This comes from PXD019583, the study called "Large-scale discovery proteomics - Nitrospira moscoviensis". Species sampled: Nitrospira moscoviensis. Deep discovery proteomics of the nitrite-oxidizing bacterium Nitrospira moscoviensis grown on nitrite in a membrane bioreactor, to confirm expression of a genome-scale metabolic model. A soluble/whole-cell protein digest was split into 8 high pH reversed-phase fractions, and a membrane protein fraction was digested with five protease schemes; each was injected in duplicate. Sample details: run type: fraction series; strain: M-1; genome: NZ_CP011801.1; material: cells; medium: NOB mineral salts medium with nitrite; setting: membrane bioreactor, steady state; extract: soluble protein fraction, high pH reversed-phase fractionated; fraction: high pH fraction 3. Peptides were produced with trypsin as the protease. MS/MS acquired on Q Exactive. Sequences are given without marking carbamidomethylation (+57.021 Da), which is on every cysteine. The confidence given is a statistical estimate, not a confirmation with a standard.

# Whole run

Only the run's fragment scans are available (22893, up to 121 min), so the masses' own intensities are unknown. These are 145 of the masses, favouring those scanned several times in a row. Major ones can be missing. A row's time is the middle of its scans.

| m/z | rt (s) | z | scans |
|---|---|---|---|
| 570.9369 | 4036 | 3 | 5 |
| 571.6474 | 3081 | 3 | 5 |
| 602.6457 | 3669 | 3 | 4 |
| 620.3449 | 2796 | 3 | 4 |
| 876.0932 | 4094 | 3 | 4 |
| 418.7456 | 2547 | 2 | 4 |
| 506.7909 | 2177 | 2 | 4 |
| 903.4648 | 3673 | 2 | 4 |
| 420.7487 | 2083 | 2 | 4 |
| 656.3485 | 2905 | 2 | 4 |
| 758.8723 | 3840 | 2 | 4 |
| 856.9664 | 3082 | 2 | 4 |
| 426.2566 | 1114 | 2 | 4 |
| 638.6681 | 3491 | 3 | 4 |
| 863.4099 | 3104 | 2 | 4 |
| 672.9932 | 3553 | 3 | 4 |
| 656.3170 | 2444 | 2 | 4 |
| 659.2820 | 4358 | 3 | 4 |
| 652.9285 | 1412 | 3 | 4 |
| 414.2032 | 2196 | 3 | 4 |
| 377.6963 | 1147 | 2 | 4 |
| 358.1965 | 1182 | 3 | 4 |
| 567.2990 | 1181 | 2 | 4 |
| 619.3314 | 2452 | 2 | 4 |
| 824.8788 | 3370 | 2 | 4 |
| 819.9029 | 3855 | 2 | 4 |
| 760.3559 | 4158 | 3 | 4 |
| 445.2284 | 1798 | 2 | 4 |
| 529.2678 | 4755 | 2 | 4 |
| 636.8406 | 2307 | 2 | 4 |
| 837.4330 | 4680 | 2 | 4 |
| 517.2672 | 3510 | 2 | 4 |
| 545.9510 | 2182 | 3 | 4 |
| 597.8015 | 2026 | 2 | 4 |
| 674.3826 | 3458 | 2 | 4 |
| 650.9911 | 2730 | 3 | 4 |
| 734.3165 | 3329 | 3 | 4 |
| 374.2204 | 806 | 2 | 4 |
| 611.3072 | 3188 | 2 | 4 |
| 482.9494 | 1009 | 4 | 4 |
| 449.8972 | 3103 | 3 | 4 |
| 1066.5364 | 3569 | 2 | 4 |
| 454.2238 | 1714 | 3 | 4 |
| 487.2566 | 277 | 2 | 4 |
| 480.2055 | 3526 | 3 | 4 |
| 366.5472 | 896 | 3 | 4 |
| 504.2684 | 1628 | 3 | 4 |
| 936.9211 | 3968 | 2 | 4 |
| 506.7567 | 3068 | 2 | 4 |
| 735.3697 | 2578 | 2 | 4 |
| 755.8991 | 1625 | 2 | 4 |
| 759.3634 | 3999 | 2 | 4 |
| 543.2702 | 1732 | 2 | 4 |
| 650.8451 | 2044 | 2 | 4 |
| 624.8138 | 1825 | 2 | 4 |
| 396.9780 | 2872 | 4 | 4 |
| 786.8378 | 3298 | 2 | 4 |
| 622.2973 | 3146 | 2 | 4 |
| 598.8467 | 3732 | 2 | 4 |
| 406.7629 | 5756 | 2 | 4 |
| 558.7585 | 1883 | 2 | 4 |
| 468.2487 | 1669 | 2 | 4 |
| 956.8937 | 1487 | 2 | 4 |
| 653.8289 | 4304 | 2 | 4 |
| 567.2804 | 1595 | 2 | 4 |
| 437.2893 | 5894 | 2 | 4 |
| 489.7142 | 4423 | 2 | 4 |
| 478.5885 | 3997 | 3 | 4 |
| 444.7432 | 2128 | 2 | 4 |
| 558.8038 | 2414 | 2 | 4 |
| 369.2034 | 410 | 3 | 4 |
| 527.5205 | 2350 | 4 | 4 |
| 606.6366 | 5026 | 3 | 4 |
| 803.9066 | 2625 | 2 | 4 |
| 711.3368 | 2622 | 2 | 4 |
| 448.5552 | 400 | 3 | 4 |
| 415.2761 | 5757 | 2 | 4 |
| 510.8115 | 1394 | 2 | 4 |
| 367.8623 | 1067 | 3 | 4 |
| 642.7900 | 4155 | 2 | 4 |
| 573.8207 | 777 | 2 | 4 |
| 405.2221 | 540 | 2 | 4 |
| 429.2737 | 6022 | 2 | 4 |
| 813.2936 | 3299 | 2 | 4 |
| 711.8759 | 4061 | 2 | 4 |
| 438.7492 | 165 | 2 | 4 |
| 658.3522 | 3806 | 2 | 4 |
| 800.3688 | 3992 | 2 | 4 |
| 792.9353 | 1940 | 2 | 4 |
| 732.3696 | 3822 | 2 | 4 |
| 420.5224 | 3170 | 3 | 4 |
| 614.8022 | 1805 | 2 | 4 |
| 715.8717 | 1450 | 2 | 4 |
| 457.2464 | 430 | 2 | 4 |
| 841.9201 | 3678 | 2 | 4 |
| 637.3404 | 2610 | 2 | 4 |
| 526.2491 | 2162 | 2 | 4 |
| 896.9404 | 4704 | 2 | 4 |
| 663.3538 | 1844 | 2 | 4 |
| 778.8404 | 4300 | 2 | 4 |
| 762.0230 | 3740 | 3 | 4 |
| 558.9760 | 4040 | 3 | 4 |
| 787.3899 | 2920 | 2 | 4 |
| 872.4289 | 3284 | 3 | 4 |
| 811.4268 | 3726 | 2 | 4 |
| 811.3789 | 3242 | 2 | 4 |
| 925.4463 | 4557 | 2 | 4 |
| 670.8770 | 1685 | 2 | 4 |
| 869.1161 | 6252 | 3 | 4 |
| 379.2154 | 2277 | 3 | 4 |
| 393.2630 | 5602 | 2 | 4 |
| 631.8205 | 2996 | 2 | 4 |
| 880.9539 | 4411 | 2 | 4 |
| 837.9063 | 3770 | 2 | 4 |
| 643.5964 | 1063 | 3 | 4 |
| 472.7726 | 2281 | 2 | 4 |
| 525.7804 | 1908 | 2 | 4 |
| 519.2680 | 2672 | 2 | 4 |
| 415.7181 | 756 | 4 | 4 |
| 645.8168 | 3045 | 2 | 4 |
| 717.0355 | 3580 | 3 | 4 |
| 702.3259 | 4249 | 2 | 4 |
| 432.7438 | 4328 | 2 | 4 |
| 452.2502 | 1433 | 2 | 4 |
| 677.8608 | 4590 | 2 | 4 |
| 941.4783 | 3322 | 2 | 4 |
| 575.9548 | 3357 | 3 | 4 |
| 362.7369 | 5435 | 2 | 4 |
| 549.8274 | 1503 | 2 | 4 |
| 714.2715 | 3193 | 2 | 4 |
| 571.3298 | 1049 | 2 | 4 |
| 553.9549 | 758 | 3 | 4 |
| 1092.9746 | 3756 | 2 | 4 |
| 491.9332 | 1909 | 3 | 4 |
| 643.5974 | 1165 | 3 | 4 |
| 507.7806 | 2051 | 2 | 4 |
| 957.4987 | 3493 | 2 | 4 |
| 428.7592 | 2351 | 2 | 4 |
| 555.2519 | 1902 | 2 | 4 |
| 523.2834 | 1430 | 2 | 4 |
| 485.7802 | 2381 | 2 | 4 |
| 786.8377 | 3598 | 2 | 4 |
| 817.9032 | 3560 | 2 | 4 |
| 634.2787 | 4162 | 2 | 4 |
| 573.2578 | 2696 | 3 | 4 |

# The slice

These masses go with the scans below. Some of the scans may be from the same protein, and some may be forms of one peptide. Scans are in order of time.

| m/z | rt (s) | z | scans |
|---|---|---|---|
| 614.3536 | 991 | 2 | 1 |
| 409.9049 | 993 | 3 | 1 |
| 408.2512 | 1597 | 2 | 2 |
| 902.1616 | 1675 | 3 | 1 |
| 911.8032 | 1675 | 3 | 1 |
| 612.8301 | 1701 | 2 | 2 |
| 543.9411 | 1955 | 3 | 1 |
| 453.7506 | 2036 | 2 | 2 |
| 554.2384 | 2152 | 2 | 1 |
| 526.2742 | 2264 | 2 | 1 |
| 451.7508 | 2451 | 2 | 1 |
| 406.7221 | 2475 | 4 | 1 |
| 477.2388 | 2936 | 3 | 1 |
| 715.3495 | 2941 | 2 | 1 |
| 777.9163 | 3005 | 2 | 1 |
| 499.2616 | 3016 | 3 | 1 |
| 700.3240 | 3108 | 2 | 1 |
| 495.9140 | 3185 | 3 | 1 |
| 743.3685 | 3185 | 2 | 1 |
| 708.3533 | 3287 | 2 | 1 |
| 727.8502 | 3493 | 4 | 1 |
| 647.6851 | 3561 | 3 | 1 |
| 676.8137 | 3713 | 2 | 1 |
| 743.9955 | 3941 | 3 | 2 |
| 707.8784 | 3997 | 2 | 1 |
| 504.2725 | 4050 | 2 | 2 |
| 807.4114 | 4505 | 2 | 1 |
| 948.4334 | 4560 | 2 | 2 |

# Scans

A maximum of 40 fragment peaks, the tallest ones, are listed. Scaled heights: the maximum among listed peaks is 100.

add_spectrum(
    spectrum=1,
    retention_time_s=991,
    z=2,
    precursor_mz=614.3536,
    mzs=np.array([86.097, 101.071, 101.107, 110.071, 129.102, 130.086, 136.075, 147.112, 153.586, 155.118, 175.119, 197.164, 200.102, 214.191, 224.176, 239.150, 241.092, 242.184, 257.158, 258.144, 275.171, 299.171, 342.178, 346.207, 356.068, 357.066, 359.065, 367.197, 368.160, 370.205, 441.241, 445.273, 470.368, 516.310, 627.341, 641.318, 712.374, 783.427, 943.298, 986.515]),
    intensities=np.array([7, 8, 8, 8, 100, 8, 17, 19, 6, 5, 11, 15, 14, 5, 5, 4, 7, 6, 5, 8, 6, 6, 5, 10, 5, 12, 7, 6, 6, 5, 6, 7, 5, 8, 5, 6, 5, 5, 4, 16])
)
ID: KIAEAAQAVAQK
Confidence in the match: secure, 99%
Source protein: Putative Outer membrane chaperone Skp (NITMOv2_3538, A0A0K2GG53)
Peak annotations:
L/I immonium 86.10
Q immonium 101.07
a1 101.11
y1-H2O 129.10
y1-NH3 130.09
y1 147.11
a2 214.19
b2-H2O 224.18
b2 242.18
y2-H2O 257.16
y2-NH3 258.14
y2 275.17
internal-QAV 299.17
y3 346.21
internal-AQAV 370.21
y4 445.27
y5 516.31
y6-NH3 627.34
b8 783.43
y10 986.52

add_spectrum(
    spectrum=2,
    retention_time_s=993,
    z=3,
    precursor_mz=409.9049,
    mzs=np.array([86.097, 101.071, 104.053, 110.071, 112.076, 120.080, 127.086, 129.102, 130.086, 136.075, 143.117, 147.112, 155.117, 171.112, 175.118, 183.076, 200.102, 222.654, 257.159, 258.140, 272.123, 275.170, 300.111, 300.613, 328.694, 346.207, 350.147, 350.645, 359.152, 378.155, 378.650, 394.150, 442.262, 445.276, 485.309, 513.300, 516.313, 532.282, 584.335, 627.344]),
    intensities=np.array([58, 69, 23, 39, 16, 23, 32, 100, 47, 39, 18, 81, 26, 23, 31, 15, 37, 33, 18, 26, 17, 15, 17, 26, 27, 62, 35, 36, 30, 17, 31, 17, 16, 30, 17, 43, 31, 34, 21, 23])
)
Same neutral mass as scan 1, at another charge and at about the same time. Recurring here: scan 1's y1, y2, y3, y4 and y5.
ID: KIAEAAQAVAQK
Confidence in the match: secure, 99%
Source protein: Putative Outer membrane chaperone Skp (NITMOv2_3538, A0A0K2GG53)
Peak annotations:
L/I immonium 86.10
Q immonium 101.07
y1-H2O 129.10
y1-NH3 130.09
y1 147.11
b5^2 257.16
internal-AEA 272.12
y2 275.17
y3 346.21
b4 442.26
y4 445.28
a5 485.31
b5 513.30
y5 516.31
b6 584.34
y6-NH3 627.34

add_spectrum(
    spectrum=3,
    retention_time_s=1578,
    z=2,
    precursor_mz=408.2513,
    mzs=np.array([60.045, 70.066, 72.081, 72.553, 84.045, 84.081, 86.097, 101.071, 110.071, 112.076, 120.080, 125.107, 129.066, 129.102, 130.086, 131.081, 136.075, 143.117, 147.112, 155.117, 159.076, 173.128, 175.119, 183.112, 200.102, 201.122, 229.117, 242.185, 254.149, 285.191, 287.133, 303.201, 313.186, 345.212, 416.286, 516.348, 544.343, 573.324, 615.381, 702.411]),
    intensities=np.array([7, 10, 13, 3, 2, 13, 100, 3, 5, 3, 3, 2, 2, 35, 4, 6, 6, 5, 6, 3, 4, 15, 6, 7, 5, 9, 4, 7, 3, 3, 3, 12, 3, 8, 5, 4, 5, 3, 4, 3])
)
ID: LSAGALK(+27.99)K
Confidence in the match: probable, 90%
Source protein: Putative dihem cytochrome c (NITMOv2_3642, A0A0K2GGR8)
Peak annotations:
S immonium 60.05
K-NH3 immonium 84.08
L/I immonium 86.10
internal-AG-CO 101.07
internal-AG 129.07
y1-H2O 129.10
y1-NH3 130.09
internal-SA-CO 131.08
y1 147.11
internal-SA 159.08
a2 173.13
b2-H2O 183.11
internal-AGA 200.10
b2 201.12
b3-H2O 254.15
y2-H2O 285.19
internal-SAGA 287.13
y2 303.20
internal-AGAL 313.19
y3 416.29
y5 544.34
y6 615.38
y7 702.41

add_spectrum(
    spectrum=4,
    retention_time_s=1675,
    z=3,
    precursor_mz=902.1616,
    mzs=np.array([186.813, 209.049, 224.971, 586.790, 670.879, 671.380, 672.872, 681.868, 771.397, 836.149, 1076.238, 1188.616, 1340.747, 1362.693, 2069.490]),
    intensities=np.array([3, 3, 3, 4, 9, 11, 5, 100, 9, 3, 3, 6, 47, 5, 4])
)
ID: no confident match

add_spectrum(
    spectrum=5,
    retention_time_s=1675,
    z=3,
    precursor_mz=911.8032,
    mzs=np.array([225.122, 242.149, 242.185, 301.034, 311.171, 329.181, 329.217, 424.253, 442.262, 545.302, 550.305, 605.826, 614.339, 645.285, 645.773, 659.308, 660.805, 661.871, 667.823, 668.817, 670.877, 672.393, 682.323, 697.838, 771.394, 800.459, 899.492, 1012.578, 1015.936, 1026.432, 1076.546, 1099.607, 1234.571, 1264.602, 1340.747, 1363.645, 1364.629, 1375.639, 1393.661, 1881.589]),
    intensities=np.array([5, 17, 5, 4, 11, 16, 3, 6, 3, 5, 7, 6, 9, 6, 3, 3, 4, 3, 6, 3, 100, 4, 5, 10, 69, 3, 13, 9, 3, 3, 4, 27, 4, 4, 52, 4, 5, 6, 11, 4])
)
ID: unknown

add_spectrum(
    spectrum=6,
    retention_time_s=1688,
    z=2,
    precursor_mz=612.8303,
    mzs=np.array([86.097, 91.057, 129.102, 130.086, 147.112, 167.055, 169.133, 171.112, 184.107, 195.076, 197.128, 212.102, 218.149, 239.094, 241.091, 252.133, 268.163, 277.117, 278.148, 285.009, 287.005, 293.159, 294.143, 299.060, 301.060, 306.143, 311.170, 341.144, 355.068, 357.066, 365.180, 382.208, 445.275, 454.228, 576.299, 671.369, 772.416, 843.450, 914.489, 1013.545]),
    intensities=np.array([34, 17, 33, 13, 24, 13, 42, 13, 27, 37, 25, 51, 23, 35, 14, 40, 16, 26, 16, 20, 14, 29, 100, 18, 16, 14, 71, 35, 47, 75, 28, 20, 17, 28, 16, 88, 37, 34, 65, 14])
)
ID: NPVAATPENIAK
Confidence in the match: secure, 99%
Source protein: Putative Monoheme cytochrome c (NITMOv2_3685, A0A0K2GHH6)
Peak annotations:
L/I immonium 86.10
y1-H2O 129.10
y1-NH3 130.09
y1 147.11
internal-PV-CO 169.13
internal-VA 171.11
a2 184.11
b2-NH3 195.08
internal-PV 197.13
b2 212.10
y2 218.15
internal-PVA 268.16
b3-H2O 293.16
b3-NH3 294.14
b3 311.17
internal-PEN 341.14
b4-NH3 365.18
b4 382.21
y4 445.28
internal-PENI 454.23
y6 671.37
y7 772.42
y8 843.45
y9 914.49

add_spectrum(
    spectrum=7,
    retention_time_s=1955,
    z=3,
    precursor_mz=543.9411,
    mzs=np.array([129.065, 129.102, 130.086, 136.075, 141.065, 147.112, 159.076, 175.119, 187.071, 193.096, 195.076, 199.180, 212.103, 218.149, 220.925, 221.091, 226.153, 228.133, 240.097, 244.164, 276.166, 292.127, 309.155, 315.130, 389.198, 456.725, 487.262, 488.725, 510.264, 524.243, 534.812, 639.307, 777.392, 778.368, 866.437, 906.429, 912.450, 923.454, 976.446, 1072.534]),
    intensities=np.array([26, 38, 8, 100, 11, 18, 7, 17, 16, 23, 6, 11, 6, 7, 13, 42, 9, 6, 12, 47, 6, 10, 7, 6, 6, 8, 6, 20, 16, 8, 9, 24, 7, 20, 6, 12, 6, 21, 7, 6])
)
ID: AGVNNPVLM(+15.99)LDEVDK
Confidence in the match: probable, 90%
Source protein: Lon protease (lon, A0A0K2GCP9)
Peak annotations:
b2 129.07
y1-H2O 129.10
y1-NH3 130.09
y1 147.11
b3 228.13
b9 912.45

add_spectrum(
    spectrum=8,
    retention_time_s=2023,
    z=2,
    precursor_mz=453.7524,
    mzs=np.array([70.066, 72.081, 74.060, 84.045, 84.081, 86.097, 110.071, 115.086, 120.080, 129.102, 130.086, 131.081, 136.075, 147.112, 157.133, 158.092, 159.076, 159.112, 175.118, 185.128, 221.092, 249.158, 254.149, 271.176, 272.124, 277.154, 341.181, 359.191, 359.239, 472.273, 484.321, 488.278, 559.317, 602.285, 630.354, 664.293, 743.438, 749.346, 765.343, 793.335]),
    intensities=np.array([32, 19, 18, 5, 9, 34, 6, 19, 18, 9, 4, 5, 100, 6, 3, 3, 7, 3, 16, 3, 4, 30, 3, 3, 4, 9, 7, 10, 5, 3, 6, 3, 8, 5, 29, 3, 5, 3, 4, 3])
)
ID: YLAAEALR
Confidence in the match: secure, 99%
Source protein: HEAT repeat domain-containing protein (NITMOv2_1090, A0A0K2G975)
Peak annotations:
E-H2O immonium 84.05
L/I immonium 86.10
Y immonium 136.08
internal-LA-CO 157.13
y1-NH3 158.09
y1 175.12
internal-LA 185.13
a2 249.16
y2-NH3 271.18
internal-AAE 272.12
b2 277.15
y3 359.24
y4 488.28
y5 559.32
y6 630.35
y7 743.44

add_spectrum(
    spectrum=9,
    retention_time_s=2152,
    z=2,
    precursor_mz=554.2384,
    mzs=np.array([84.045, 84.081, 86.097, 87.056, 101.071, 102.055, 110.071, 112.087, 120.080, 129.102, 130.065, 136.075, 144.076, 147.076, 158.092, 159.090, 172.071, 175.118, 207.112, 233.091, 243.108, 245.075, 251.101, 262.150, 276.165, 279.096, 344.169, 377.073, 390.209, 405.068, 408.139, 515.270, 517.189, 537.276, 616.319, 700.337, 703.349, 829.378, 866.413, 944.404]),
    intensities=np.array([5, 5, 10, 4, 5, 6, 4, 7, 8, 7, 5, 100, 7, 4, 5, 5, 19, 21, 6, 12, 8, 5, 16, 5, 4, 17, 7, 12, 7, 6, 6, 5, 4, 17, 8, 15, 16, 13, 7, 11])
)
ID: YDEYFQSR
Confidence in the match: secure, 99%
Source protein: Hemoglobin-like protein HbN (Modular protein) (Modular protein) (NITMOv2_4131, A0A0K2GHS1) (or a close relative)
Peak annotations:
E-H2O immonium 84.05
Q immonium 101.07
E immonium 102.06
R-NH3 immonium 112.09
F immonium 120.08
Y immonium 136.08
y1-NH3 158.09
y1 175.12
internal-DE 245.08
a2 251.10
y2 262.15
b2 279.10
y3 390.21
b3 408.14
y4 537.28
y5 700.34
y6 829.38
y7 944.40

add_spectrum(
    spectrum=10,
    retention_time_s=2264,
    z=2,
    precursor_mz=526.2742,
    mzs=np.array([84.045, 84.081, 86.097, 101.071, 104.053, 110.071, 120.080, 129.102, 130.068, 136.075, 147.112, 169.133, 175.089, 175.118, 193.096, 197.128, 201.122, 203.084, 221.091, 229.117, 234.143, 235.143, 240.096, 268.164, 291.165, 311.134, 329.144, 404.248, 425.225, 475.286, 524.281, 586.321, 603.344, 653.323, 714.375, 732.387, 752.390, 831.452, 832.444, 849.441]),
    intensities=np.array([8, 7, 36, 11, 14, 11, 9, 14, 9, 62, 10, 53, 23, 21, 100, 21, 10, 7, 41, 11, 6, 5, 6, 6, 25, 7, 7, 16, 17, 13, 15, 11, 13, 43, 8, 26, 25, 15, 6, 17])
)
ID: GYVEQALGSK
Confidence in the match: secure, 99%
Source protein: Citrate synthase (gltA, A0A0K2GD35)
Peak annotations:
E-H2O immonium 84.05
K-NH3 immonium 84.08
L/I immonium 86.10
Q immonium 101.07
y1-H2O 129.10
Y immonium 136.08
y1 147.11
a2 193.10
internal-VE-CO 201.12
b2 221.09
internal-VE 229.12
y2 234.14
y3 291.17
internal-EQA-H2O 311.13
internal-EQA 329.14
y4 404.25
y5 475.29
y6-NH3 586.32
y6 603.34
y7-H2O 714.38
y7 732.39
y8 831.45
Probably mixed in: MAPVESYVR (2+), giving y1 175.12, b2 203.08, y4 524.28, y5 653.32, y6 752.39, y7 849.44

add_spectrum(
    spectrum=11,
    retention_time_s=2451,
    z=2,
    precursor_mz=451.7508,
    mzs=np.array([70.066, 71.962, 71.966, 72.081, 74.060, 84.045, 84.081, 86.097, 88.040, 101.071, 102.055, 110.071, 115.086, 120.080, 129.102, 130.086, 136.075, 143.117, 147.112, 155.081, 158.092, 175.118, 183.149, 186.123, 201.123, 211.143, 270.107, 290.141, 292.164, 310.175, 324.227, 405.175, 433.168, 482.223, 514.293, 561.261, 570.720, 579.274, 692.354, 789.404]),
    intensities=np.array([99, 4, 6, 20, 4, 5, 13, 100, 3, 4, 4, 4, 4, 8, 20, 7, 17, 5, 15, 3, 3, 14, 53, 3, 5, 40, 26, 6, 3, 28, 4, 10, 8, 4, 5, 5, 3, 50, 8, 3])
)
ID: LPLPGDYK
Confidence in the match: secure, 99%
Source protein: Hemoglobin-like protein HbN (Modular protein) (Modular protein) (NITMOv2_4131, A0A0K2GHS1) (or a close relative)
Peak annotations:
P immonium 70.07
K-NH3 immonium 84.08
L/I immonium 86.10
D immonium 88.04
y1-H2O 129.10
y1-NH3 130.09
Y immonium 136.08
y1 147.11
internal-PG 155.08
a2 183.15
b2 211.14
internal-PGD 270.11
y5^2 290.14
y2-H2O 292.16
y2 310.18
b3 324.23
internal-PGDY 433.17
y4 482.22
y5-H2O 561.26
y5 579.27
y6 692.35
y7 789.40

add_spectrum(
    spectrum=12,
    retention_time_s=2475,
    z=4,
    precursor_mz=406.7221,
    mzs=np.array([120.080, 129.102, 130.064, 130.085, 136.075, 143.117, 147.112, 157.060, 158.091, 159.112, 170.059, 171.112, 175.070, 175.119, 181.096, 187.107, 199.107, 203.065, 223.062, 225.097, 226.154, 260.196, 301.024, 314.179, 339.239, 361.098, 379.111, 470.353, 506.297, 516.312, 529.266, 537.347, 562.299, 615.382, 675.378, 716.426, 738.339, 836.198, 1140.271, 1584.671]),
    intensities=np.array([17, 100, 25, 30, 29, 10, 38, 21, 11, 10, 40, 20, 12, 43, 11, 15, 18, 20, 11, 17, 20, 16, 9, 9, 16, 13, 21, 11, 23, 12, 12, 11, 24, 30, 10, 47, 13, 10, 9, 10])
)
ID: KANAEISHEAAELLK
Confidence in the match: uncertain, 60%
Source protein: Lipoprotein (NITMOv2_2897, A0A0K2GEC4), if the peptide is right
Peak annotations:
y1-H2O 129.10
y1-NH3 130.09
y1 147.11
y2 260.20
b3 314.18

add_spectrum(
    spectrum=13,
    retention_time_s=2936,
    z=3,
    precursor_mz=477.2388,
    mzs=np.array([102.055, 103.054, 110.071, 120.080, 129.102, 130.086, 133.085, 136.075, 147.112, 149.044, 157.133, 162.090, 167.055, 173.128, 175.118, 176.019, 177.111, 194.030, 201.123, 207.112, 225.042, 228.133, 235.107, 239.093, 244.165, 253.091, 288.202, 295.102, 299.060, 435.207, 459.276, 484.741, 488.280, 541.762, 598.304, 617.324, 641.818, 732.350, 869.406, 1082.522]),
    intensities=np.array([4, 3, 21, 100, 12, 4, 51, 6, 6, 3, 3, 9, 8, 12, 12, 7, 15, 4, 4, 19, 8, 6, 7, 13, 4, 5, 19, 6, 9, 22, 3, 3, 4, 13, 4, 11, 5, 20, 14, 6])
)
ID: FSLGGVHDEAELR
Confidence in the match: secure, 99%
Source protein: Lon protease (lon, A0A0K2GCP9)
Peak annotations:
E immonium 102.06
H immonium 110.07
F immonium 120.08
internal-SL-CO 173.13
y1 175.12
internal-SL 201.12
a2 207.11
internal-LGG 228.13
b2 235.11
internal-HD 253.09
y2 288.20
y7^2 435.21
y8^2 484.74
y4 488.28
y10^2 541.76
y11^2 598.30
y5 617.32
y12^2 641.82
y6 732.35
y7 869.41
y10 1082.52

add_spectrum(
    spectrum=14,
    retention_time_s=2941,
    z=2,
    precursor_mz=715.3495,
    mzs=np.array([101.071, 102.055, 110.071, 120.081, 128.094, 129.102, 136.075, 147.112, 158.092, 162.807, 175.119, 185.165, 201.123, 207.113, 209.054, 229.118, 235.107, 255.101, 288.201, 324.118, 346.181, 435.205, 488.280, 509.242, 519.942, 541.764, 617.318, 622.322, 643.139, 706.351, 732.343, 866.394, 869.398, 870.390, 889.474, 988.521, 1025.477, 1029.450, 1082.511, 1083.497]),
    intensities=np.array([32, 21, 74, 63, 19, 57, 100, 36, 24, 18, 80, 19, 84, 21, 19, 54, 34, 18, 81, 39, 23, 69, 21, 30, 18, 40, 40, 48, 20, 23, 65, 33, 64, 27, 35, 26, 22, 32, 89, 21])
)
Same neutral mass as scan 13, in a different charge state and at about the same time. Shared peaks include scan 13's y2, y4, y5, y6, y7, y7^2, y10 and y10^2.
ID: FSLGGVHDEAELR
Confidence in the match: probable, 90%
Source protein: Lon protease (lon, A0A0K2GCP9)
Peak annotations:
E immonium 102.06
H immonium 110.07
F immonium 120.08
y1-NH3 158.09
y1 175.12
internal-SL 201.12
a2 207.11
b2 235.11
y2 288.20
y7^2 435.21
y4 488.28
y10^2 541.76
y5 617.32
parent-H2O^2 706.35
y6 732.34
y7 869.40
y9 1025.48
y10 1082.51
Probably mixed in: VEQNYDHQTYEDLYGNR (3+), giving b2 229.12, y3 346.18, y4 509.24, y5 622.32, y7 866.39, y8 1029.45

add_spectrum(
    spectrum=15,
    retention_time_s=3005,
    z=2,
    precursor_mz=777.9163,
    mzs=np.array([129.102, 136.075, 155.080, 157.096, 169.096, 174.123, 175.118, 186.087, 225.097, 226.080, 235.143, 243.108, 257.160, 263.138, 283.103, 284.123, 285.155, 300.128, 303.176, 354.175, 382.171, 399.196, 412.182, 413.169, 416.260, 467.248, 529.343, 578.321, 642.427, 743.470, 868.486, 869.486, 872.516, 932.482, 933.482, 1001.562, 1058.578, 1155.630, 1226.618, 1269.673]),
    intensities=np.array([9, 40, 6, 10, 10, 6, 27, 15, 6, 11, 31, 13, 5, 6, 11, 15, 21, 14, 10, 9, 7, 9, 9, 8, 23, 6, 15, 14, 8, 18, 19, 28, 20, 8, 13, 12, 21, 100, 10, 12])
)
ID: VGQNPGEETLILQR as its M+1 isotope
Confidence in the match: probable, 90%
Source protein: Uncharacterized protein (NITMOv2_3627, A0A0K2GGQ6)
Peak annotations:
a2 129.10
internal-PG 155.08
b2 157.10
y1 175.12
internal-GQ 186.09
internal-QN 243.11
a3 257.16
internal-PGE 284.12
b3 285.16
internal-GQN 300.13
y2 303.18
b4-NH3 382.17
b4 399.20
y3 416.26
y4 529.34
y10^2 578.32
y5 642.43
y6 743.47
y7 872.52
y8 1001.56
y9 1058.58
y10 1155.63
y11 1269.67

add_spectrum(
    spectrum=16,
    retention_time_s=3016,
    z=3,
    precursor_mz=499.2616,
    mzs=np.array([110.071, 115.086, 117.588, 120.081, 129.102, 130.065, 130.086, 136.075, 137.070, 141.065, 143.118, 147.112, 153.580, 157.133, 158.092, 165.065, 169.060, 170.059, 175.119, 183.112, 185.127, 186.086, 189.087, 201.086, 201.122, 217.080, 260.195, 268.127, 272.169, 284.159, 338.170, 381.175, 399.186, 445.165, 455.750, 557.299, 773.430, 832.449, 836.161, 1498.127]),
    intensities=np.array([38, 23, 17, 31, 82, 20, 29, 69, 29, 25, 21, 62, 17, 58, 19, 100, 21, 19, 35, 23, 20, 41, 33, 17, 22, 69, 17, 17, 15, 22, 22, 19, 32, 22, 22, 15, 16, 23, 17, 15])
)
ID: ANAEISHEAAELLK
Confidence in the match: probable, 90%
Source protein: Lipoprotein (NITMOv2_2897, A0A0K2GEC4)
Peak annotations:
H immonium 110.07
y1-H2O 129.10
y1-NH3 130.09
y1 147.11
a2 158.09
b2-NH3 169.06
b2 186.09
y2 260.20
y8^2 455.75
y7 773.43

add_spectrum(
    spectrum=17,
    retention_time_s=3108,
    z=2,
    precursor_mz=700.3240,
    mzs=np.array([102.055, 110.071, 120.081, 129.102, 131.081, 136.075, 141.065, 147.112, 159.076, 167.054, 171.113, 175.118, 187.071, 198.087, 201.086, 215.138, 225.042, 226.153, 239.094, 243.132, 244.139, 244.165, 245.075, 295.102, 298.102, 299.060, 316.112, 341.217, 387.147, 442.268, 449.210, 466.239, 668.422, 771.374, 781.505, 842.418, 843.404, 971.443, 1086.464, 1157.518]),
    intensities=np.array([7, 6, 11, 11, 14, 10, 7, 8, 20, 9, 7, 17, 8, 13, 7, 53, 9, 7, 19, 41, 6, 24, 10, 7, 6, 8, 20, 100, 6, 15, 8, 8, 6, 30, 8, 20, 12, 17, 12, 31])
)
ID: IEADEAASFYGAR
Confidence in the match: secure, 99%
Source protein: Plasmid stabilization system protein (NITMOv2_1885, A0A0K2GBH6)
Peak annotations:
E immonium 102.06
F immonium 120.08
internal-AS-CO 131.08
Y immonium 136.08
internal-AS-H2O 141.07
internal-AS 159.08
y1 175.12
internal-AD 187.07
internal-EA 201.09
a2 215.14
b2 243.13
internal-DE 245.08
internal-EAD-H2O 298.10
internal-EAD 316.11
internal-ADEA 387.15
y4-NH3 449.21
y4 466.24
y7 771.37
y8 842.42
y9 971.44
y10 1086.46
y11 1157.52

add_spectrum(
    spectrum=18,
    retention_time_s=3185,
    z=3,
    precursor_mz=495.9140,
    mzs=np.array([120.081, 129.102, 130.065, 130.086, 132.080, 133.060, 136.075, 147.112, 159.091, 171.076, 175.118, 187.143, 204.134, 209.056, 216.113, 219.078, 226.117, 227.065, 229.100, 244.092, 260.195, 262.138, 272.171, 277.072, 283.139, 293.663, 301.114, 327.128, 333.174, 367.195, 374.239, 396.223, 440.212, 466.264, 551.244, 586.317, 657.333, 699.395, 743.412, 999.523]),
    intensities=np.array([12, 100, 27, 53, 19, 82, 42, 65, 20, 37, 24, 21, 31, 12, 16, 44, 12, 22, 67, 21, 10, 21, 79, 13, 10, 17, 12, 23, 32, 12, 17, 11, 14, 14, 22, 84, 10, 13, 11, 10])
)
ID: DQGWGDKLPDNLK
Confidence in the match: secure, 99%
Source protein: Hemoglobin-like protein HbN (Modular protein) (Modular protein) (NITMOv2_4131, A0A0K2GHS1) (or a close relative)
Peak annotations:
y1-H2O 129.10
y1-NH3 130.09
y1 147.11
W immonium 159.09
b2-NH3 227.07
b2 244.09
y2 260.20
y5^2 293.66
b3 301.11
internal-PDN 327.13
y3 374.24
internal-LPDN 440.21
y5 586.32
y6 699.40

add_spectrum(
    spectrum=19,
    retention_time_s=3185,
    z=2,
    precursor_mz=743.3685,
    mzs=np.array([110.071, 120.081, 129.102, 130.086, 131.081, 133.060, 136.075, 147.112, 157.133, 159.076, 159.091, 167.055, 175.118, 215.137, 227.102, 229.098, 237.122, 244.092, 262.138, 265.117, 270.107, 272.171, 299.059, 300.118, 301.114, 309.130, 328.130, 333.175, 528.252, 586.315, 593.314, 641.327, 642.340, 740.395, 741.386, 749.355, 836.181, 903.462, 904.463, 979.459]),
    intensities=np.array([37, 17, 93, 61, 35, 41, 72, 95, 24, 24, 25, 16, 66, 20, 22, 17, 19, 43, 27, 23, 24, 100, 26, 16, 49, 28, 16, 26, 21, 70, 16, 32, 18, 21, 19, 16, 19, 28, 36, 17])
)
Same neutral mass as scan 18, at another charge and at about the same time. Recurring here: scan 18's b2, b3, y1 and y5.
ID: DQGWGDKLPDNLK
Confidence in the match: probable, 90%
Source protein: Hemoglobin-like protein HbN (Modular protein) (Modular protein) (NITMOv2_4131, A0A0K2GHS1) (or a close relative)
Peak annotations:
y1-H2O 129.10
y1-NH3 130.09
y1 147.11
W immonium 159.09
b2 244.09
b3 301.11
y5 586.32
y10^2 593.31
b9-H2O 979.46

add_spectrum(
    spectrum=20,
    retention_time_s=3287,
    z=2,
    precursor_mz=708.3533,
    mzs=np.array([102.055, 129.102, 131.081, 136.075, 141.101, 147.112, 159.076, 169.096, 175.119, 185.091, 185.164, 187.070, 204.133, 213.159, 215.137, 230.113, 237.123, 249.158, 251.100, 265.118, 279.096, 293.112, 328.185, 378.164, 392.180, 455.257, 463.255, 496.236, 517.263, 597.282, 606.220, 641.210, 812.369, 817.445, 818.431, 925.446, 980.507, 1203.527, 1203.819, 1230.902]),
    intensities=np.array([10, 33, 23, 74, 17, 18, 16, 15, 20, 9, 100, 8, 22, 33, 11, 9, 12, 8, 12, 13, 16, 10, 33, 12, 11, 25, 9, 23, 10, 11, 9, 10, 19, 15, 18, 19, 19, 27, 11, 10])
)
ID: IVDYLSQTYEGK
Confidence in the match: secure, 99%
Source protein: Putative dihem cytochrome c (NITMOv2_3642, A0A0K2GGR8)
Peak annotations:
E immonium 102.06
y1-H2O 129.10
Y immonium 136.08
y1 147.11
internal-EG-CO 159.08
a2 185.16
internal-EG 187.07
y2 204.13
b2 213.16
internal-QT 230.11
internal-TY-CO 237.12
internal-DY-CO 251.10
internal-TY 265.12
internal-DY 279.10
internal-YE 293.11
b3 328.19
internal-VDY 378.16
internal-DYL 392.18
y4 496.24
y5 597.28
y7 812.37
y8 925.45
y10 1203.53

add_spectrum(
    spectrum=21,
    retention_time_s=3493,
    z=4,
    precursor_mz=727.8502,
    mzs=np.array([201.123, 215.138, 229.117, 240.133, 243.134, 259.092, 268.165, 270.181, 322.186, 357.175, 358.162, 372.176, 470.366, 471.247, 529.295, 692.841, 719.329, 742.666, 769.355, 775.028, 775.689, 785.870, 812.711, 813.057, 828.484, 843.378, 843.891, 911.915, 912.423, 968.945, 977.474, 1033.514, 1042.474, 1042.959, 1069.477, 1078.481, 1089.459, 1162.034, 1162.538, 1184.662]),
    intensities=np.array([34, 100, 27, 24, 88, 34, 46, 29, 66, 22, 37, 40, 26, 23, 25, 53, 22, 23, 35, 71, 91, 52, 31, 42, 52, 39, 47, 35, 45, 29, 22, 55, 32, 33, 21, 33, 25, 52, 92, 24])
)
ID: IEEVLPAAFNHDADSDRPEPVAASAER as its M+2 isotope
Confidence in the match: favoured, 80%
Could also be: IEEVLPAAFN(+0.98)HDADSDRPEPVAASAER as its M+1 isotope (outside chance, 5%)
Deamidation and a 13C precursor both add about 1 Da.
Source protein: Lon protease (lon, A0A0K2GCP9)
Peak annotations (top candidate):
internal-EV-CO 201.12
a2 215.14
internal-EV 229.12
internal-PAA 240.13
b2 243.13
internal-EE 259.09
internal-PVA 268.17
internal-EEV 358.16
b3 372.18
b4 471.25
y13^2 692.84
y21^3 742.67
y22^3 775.03
y15^2 785.87
y23^3 812.71
y16^2 843.38
y17^2 911.92
y17^2 13C 912.42
y18^2 968.95
y19^2 1042.47
y20-NH3^2 1069.48
y22^2 1162.03
y22^2 13C 1162.54

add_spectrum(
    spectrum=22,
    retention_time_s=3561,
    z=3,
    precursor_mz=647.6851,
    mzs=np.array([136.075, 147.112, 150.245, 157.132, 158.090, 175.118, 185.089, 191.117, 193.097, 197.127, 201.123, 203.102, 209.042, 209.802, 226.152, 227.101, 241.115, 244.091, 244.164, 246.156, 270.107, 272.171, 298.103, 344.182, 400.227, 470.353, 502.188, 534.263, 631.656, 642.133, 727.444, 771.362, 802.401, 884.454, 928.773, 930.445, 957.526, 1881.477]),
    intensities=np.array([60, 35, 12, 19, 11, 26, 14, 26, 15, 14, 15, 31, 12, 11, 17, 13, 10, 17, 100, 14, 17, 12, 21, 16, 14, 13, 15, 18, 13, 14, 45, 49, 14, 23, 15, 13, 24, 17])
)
ID: unidentified

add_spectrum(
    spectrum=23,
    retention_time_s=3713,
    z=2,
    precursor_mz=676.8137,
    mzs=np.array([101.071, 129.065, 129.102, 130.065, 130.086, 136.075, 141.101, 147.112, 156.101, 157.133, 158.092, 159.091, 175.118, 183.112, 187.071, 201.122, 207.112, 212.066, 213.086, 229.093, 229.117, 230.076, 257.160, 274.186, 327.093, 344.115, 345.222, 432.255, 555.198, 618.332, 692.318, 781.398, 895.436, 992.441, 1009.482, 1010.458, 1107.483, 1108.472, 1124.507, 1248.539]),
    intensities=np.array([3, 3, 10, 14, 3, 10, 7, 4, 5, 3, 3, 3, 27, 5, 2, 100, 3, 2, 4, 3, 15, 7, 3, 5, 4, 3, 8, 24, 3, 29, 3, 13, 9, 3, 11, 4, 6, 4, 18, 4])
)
ID: DIDNNYWSAVR
Confidence in the match: secure, 99%
Source protein: Citrate synthase (gltA, A0A0K2GD35)
Peak annotations:
Y immonium 136.08
y1-NH3 158.09
W immonium 159.09
y1 175.12
a2 201.12
internal-NN 229.09
b2 229.12
internal-DN 230.08
y2-NH3 257.16
y2 274.19
y3 345.22
y4 432.26
b5-NH3 555.20
y5 618.33
y6 781.40
y7 895.44
y8 1009.48
y9-NH3 1107.48
y9 1124.51

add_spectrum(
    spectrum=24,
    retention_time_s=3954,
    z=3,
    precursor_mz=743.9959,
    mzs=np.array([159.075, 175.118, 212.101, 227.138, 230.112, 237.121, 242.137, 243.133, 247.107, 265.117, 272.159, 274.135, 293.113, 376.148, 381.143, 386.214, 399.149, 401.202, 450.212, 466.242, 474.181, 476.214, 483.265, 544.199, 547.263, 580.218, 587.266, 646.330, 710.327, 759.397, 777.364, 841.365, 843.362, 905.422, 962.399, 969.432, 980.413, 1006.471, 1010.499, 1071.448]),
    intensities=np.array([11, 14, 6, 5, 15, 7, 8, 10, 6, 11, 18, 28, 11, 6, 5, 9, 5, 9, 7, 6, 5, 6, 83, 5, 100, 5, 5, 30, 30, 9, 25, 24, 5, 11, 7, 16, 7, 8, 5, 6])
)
ID: none found

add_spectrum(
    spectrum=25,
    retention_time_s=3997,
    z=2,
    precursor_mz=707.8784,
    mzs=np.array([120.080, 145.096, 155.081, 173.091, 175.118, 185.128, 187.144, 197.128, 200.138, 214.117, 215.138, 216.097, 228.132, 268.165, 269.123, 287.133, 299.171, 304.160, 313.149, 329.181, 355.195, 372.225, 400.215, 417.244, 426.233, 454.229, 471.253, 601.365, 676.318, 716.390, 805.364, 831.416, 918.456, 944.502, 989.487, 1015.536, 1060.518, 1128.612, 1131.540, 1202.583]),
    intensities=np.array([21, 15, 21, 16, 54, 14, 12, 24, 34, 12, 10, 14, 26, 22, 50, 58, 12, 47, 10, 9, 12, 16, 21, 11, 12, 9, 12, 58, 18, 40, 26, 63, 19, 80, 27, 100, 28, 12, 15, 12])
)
ID: ATNLAIDDALLER
Confidence in the match: secure, 99%
Source protein: Type II toxin-antitoxin system VapB family antitoxin (NITMOv2_4009, A0A0K2GHF6)
Peak annotations:
a2 145.10
b2-H2O 155.08
b2 173.09
y1 175.12
internal-LA 185.13
internal-NL-CO 200.14
internal-TN 216.10
internal-NL 228.13
b3-H2O 269.12
b3 287.13
internal-NLA 299.17
y2 304.16
internal-TNL 329.18
b4 400.22
y3 417.24
b5-NH3 454.23
b5 471.25
y5 601.37
y6 716.39
y7 831.42
y8 944.50
y9 1015.54
y10 1128.61
Probably mixed in: LTAAAALESIGDER (2+), giving b2 215.14, y6 676.32, y7 805.36, y9 989.49, y10 1060.52

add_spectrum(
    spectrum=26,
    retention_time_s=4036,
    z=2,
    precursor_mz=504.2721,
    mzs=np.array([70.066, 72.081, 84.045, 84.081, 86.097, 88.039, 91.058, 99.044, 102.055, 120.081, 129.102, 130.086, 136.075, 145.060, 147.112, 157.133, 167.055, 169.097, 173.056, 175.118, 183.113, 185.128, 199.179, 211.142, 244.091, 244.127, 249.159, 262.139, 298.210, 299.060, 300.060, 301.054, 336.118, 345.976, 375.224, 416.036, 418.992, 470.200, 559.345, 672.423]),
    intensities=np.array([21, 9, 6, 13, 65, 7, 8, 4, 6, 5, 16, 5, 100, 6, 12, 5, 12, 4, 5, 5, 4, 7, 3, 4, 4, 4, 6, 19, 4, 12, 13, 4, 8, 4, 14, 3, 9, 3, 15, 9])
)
ID: DGYLAILDK
Confidence in the match: secure, 99%
Source protein: Putative Outer membrane chaperone Skp (NITMOv2_3538, A0A0K2GG53)
Peak annotations:
K-NH3 immonium 84.08
L/I immonium 86.10
a1 88.04
y1-H2O 129.10
y1-NH3 130.09
Y immonium 136.08
a2 145.06
y1 147.11
internal-LA-CO 157.13
b2 173.06
internal-LA 185.13
y2-H2O 244.13
y2 262.14
internal-LAI 298.21
b3 336.12
y3 375.22
y5 559.35
y6 672.42

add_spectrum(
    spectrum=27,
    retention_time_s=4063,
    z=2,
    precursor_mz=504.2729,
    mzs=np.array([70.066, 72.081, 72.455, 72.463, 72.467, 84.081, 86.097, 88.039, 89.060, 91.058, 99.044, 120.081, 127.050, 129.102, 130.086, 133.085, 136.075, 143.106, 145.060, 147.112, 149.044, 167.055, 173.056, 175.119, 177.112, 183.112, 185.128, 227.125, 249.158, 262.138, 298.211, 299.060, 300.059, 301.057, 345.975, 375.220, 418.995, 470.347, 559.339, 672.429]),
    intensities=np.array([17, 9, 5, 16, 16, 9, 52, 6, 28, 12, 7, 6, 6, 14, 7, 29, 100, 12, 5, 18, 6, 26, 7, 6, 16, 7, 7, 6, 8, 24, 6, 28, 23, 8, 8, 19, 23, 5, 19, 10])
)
Same precursor as scan 26 and at about the same time. The peaks in common include that scan's b2, y1, y2, y3, y5 and y6.
ID: DGYLAILDK
Confidence in the match: secure, 99%
Source protein: Putative Outer membrane chaperone Skp (NITMOv2_3538, A0A0K2GG53)
Peak annotations:
K-NH3 immonium 84.08
L/I immonium 86.10
a1 88.04
y1-H2O 129.10
y1-NH3 130.09
Y immonium 136.08
a2 145.06
y1 147.11
b2 173.06
internal-LA 185.13
y2 262.14
internal-LAI 298.21
y3 375.22
y5 559.34
y6 672.43

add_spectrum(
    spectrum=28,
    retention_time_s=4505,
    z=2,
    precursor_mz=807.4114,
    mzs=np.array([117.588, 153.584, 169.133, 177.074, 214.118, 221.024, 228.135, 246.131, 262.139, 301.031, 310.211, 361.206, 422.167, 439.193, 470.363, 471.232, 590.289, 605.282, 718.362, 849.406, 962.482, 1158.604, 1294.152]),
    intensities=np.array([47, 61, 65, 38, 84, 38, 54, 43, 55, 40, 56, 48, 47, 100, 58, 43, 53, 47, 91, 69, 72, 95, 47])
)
ID: AGVNNPVLMLDEVDK
Confidence in the match: secure, 99%
Source protein: Lon protease (lon, A0A0K2GCP9)
Peak annotations:
internal-VN 214.12
b3 228.14
y2 262.14
internal-PVL 310.21
y3 361.21
b5-NH3 439.19
y5 605.28
y6 718.36
y7 849.41
y8 962.48
y10 1158.60

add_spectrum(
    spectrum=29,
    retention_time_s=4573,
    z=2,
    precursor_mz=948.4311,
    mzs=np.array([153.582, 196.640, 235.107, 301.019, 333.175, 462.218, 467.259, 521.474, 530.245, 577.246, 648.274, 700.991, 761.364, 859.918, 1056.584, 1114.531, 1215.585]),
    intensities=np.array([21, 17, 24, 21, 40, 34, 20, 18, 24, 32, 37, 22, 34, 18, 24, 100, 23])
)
ID: LDFSSMTPQQLADEGEK
Confidence in the match: probable, 90%
Source protein: Putative dihem cytochrome c (NITMOv2_3642, A0A0K2GGR8)
Peak annotations:
internal-FS 235.11
y3 333.18
y4 462.22
internal-PQQL 467.26
y5 577.25
y6 648.27
y7 761.36
y10 1114.53
y11 1215.59

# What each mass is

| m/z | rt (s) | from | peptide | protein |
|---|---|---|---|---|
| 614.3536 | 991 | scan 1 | KIAEAAQAVAQK | Putative Outer membrane chaperone Skp (A0A0K2GG53) |
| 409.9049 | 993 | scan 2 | KIAEAAQAVAQK | Putative Outer membrane chaperone Skp (A0A0K2GG53) |
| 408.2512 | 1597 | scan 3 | LSAGALK(+27.99)K | Putative dihem cytochrome c (A0A0K2GGR8) |
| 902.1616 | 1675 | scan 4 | unknown | - |
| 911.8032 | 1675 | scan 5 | unknown | - |
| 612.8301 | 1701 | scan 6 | NPVAATPENIAK | Putative Monoheme cytochrome c (A0A0K2GHH6) |
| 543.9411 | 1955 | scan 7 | AGVNNPVLM(+15.99)LDEVDK | lon |
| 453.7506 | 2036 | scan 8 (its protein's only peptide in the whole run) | YLAAEALR | HEAT repeat domain-containing protein (A0A0K2G975) (rests on one peptide) |
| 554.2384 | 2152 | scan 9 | YDEYFQSR | Hemoglobin-like protein HbN (Modular protein) (Modular protein) (A0A0K2GHS1) (or a close relative) |
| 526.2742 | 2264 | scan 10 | GYVEQALGSK | gltA |
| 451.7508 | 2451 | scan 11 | LPLPGDYK | Hemoglobin-like protein HbN (Modular protein) (Modular protein) (A0A0K2GHS1) (or a close relative) |
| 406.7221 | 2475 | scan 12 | KANAEISHEAAELLK (uncertain) | Lipoprotein (A0A0K2GEC4), if the peptide is right |
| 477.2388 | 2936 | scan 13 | FSLGGVHDEAELR | lon |
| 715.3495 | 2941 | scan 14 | FSLGGVHDEAELR | lon |
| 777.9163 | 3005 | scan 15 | VGQNPGEETLILQR as its M+1 isotope | Uncharacterized protein (A0A0K2GGQ6) |
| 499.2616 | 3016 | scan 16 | ANAEISHEAAELLK | Lipoprotein (A0A0K2GEC4) |
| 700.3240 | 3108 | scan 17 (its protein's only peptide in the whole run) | IEADEAASFYGAR | Plasmid stabilization system protein (A0A0K2GBH6) (rests on one peptide) |
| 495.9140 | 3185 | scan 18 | DQGWGDKLPDNLK | Hemoglobin-like protein HbN (Modular protein) (Modular protein) (A0A0K2GHS1) (or a close relative) |
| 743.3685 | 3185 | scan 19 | DQGWGDKLPDNLK | Hemoglobin-like protein HbN (Modular protein) (Modular protein) (A0A0K2GHS1) (or a close relative) |
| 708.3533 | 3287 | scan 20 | IVDYLSQTYEGK | Putative dihem cytochrome c (A0A0K2GGR8) |
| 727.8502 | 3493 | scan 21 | IEEVLPAAFNHDADSDRPEPVAASAER as its M+2 isotope (uncertain) | lon |
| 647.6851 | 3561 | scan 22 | unknown | - |
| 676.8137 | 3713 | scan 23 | DIDNNYWSAVR | gltA |
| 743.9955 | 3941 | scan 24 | unknown | - |
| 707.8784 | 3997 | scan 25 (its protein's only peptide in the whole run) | ATNLAIDDALLER | Type II toxin-antitoxin system VapB family antitoxin (A0A0K2GHF6) (rests on one peptide) |
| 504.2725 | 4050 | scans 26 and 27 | DGYLAILDK | Putative Outer membrane chaperone Skp (A0A0K2GG53) |
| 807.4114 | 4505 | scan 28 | AGVNNPVLMLDEVDK | lon |
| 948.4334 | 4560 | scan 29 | LDFSSMTPQQLADEGEK | Putative dihem cytochrome c (A0A0K2GGR8) |

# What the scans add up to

- Scans 1, 2, 26 and 27: 2 peptides of Putative Outer membrane chaperone Skp (NITMOv2_3538, A0A0K2GG53). These scans cover residues 128-148 of its 179 residues.
- Scans 3, 20 and 29: 3 peptides of Putative dihem cytochrome c (NITMOv2_3642, A0A0K2GGR8). These scans cover residues 130-146 and 412-431 of its 437 residues.
- Scans 7, 13, 14, 21 and 28: 3 peptides of Lon protease (lon, A0A0K2GCP9). These scans cover residues 381-393, 414-428 and 768-794 of its 794 residues.
- Scans 9, 11, 18 and 19: 3 peptides of Hemoglobin-like protein HbN (Modular protein) (Modular protein) (NITMOv2_4131, A0A0K2GHS1). These scans cover residues 161-168, 245-257 and 296-303 of its 306 residues.
- Scans 10 and 23: 2 peptides of Citrate synthase (gltA, A0A0K2GD35). These scans cover residues 115-125 and 243-252 of its 377 residues.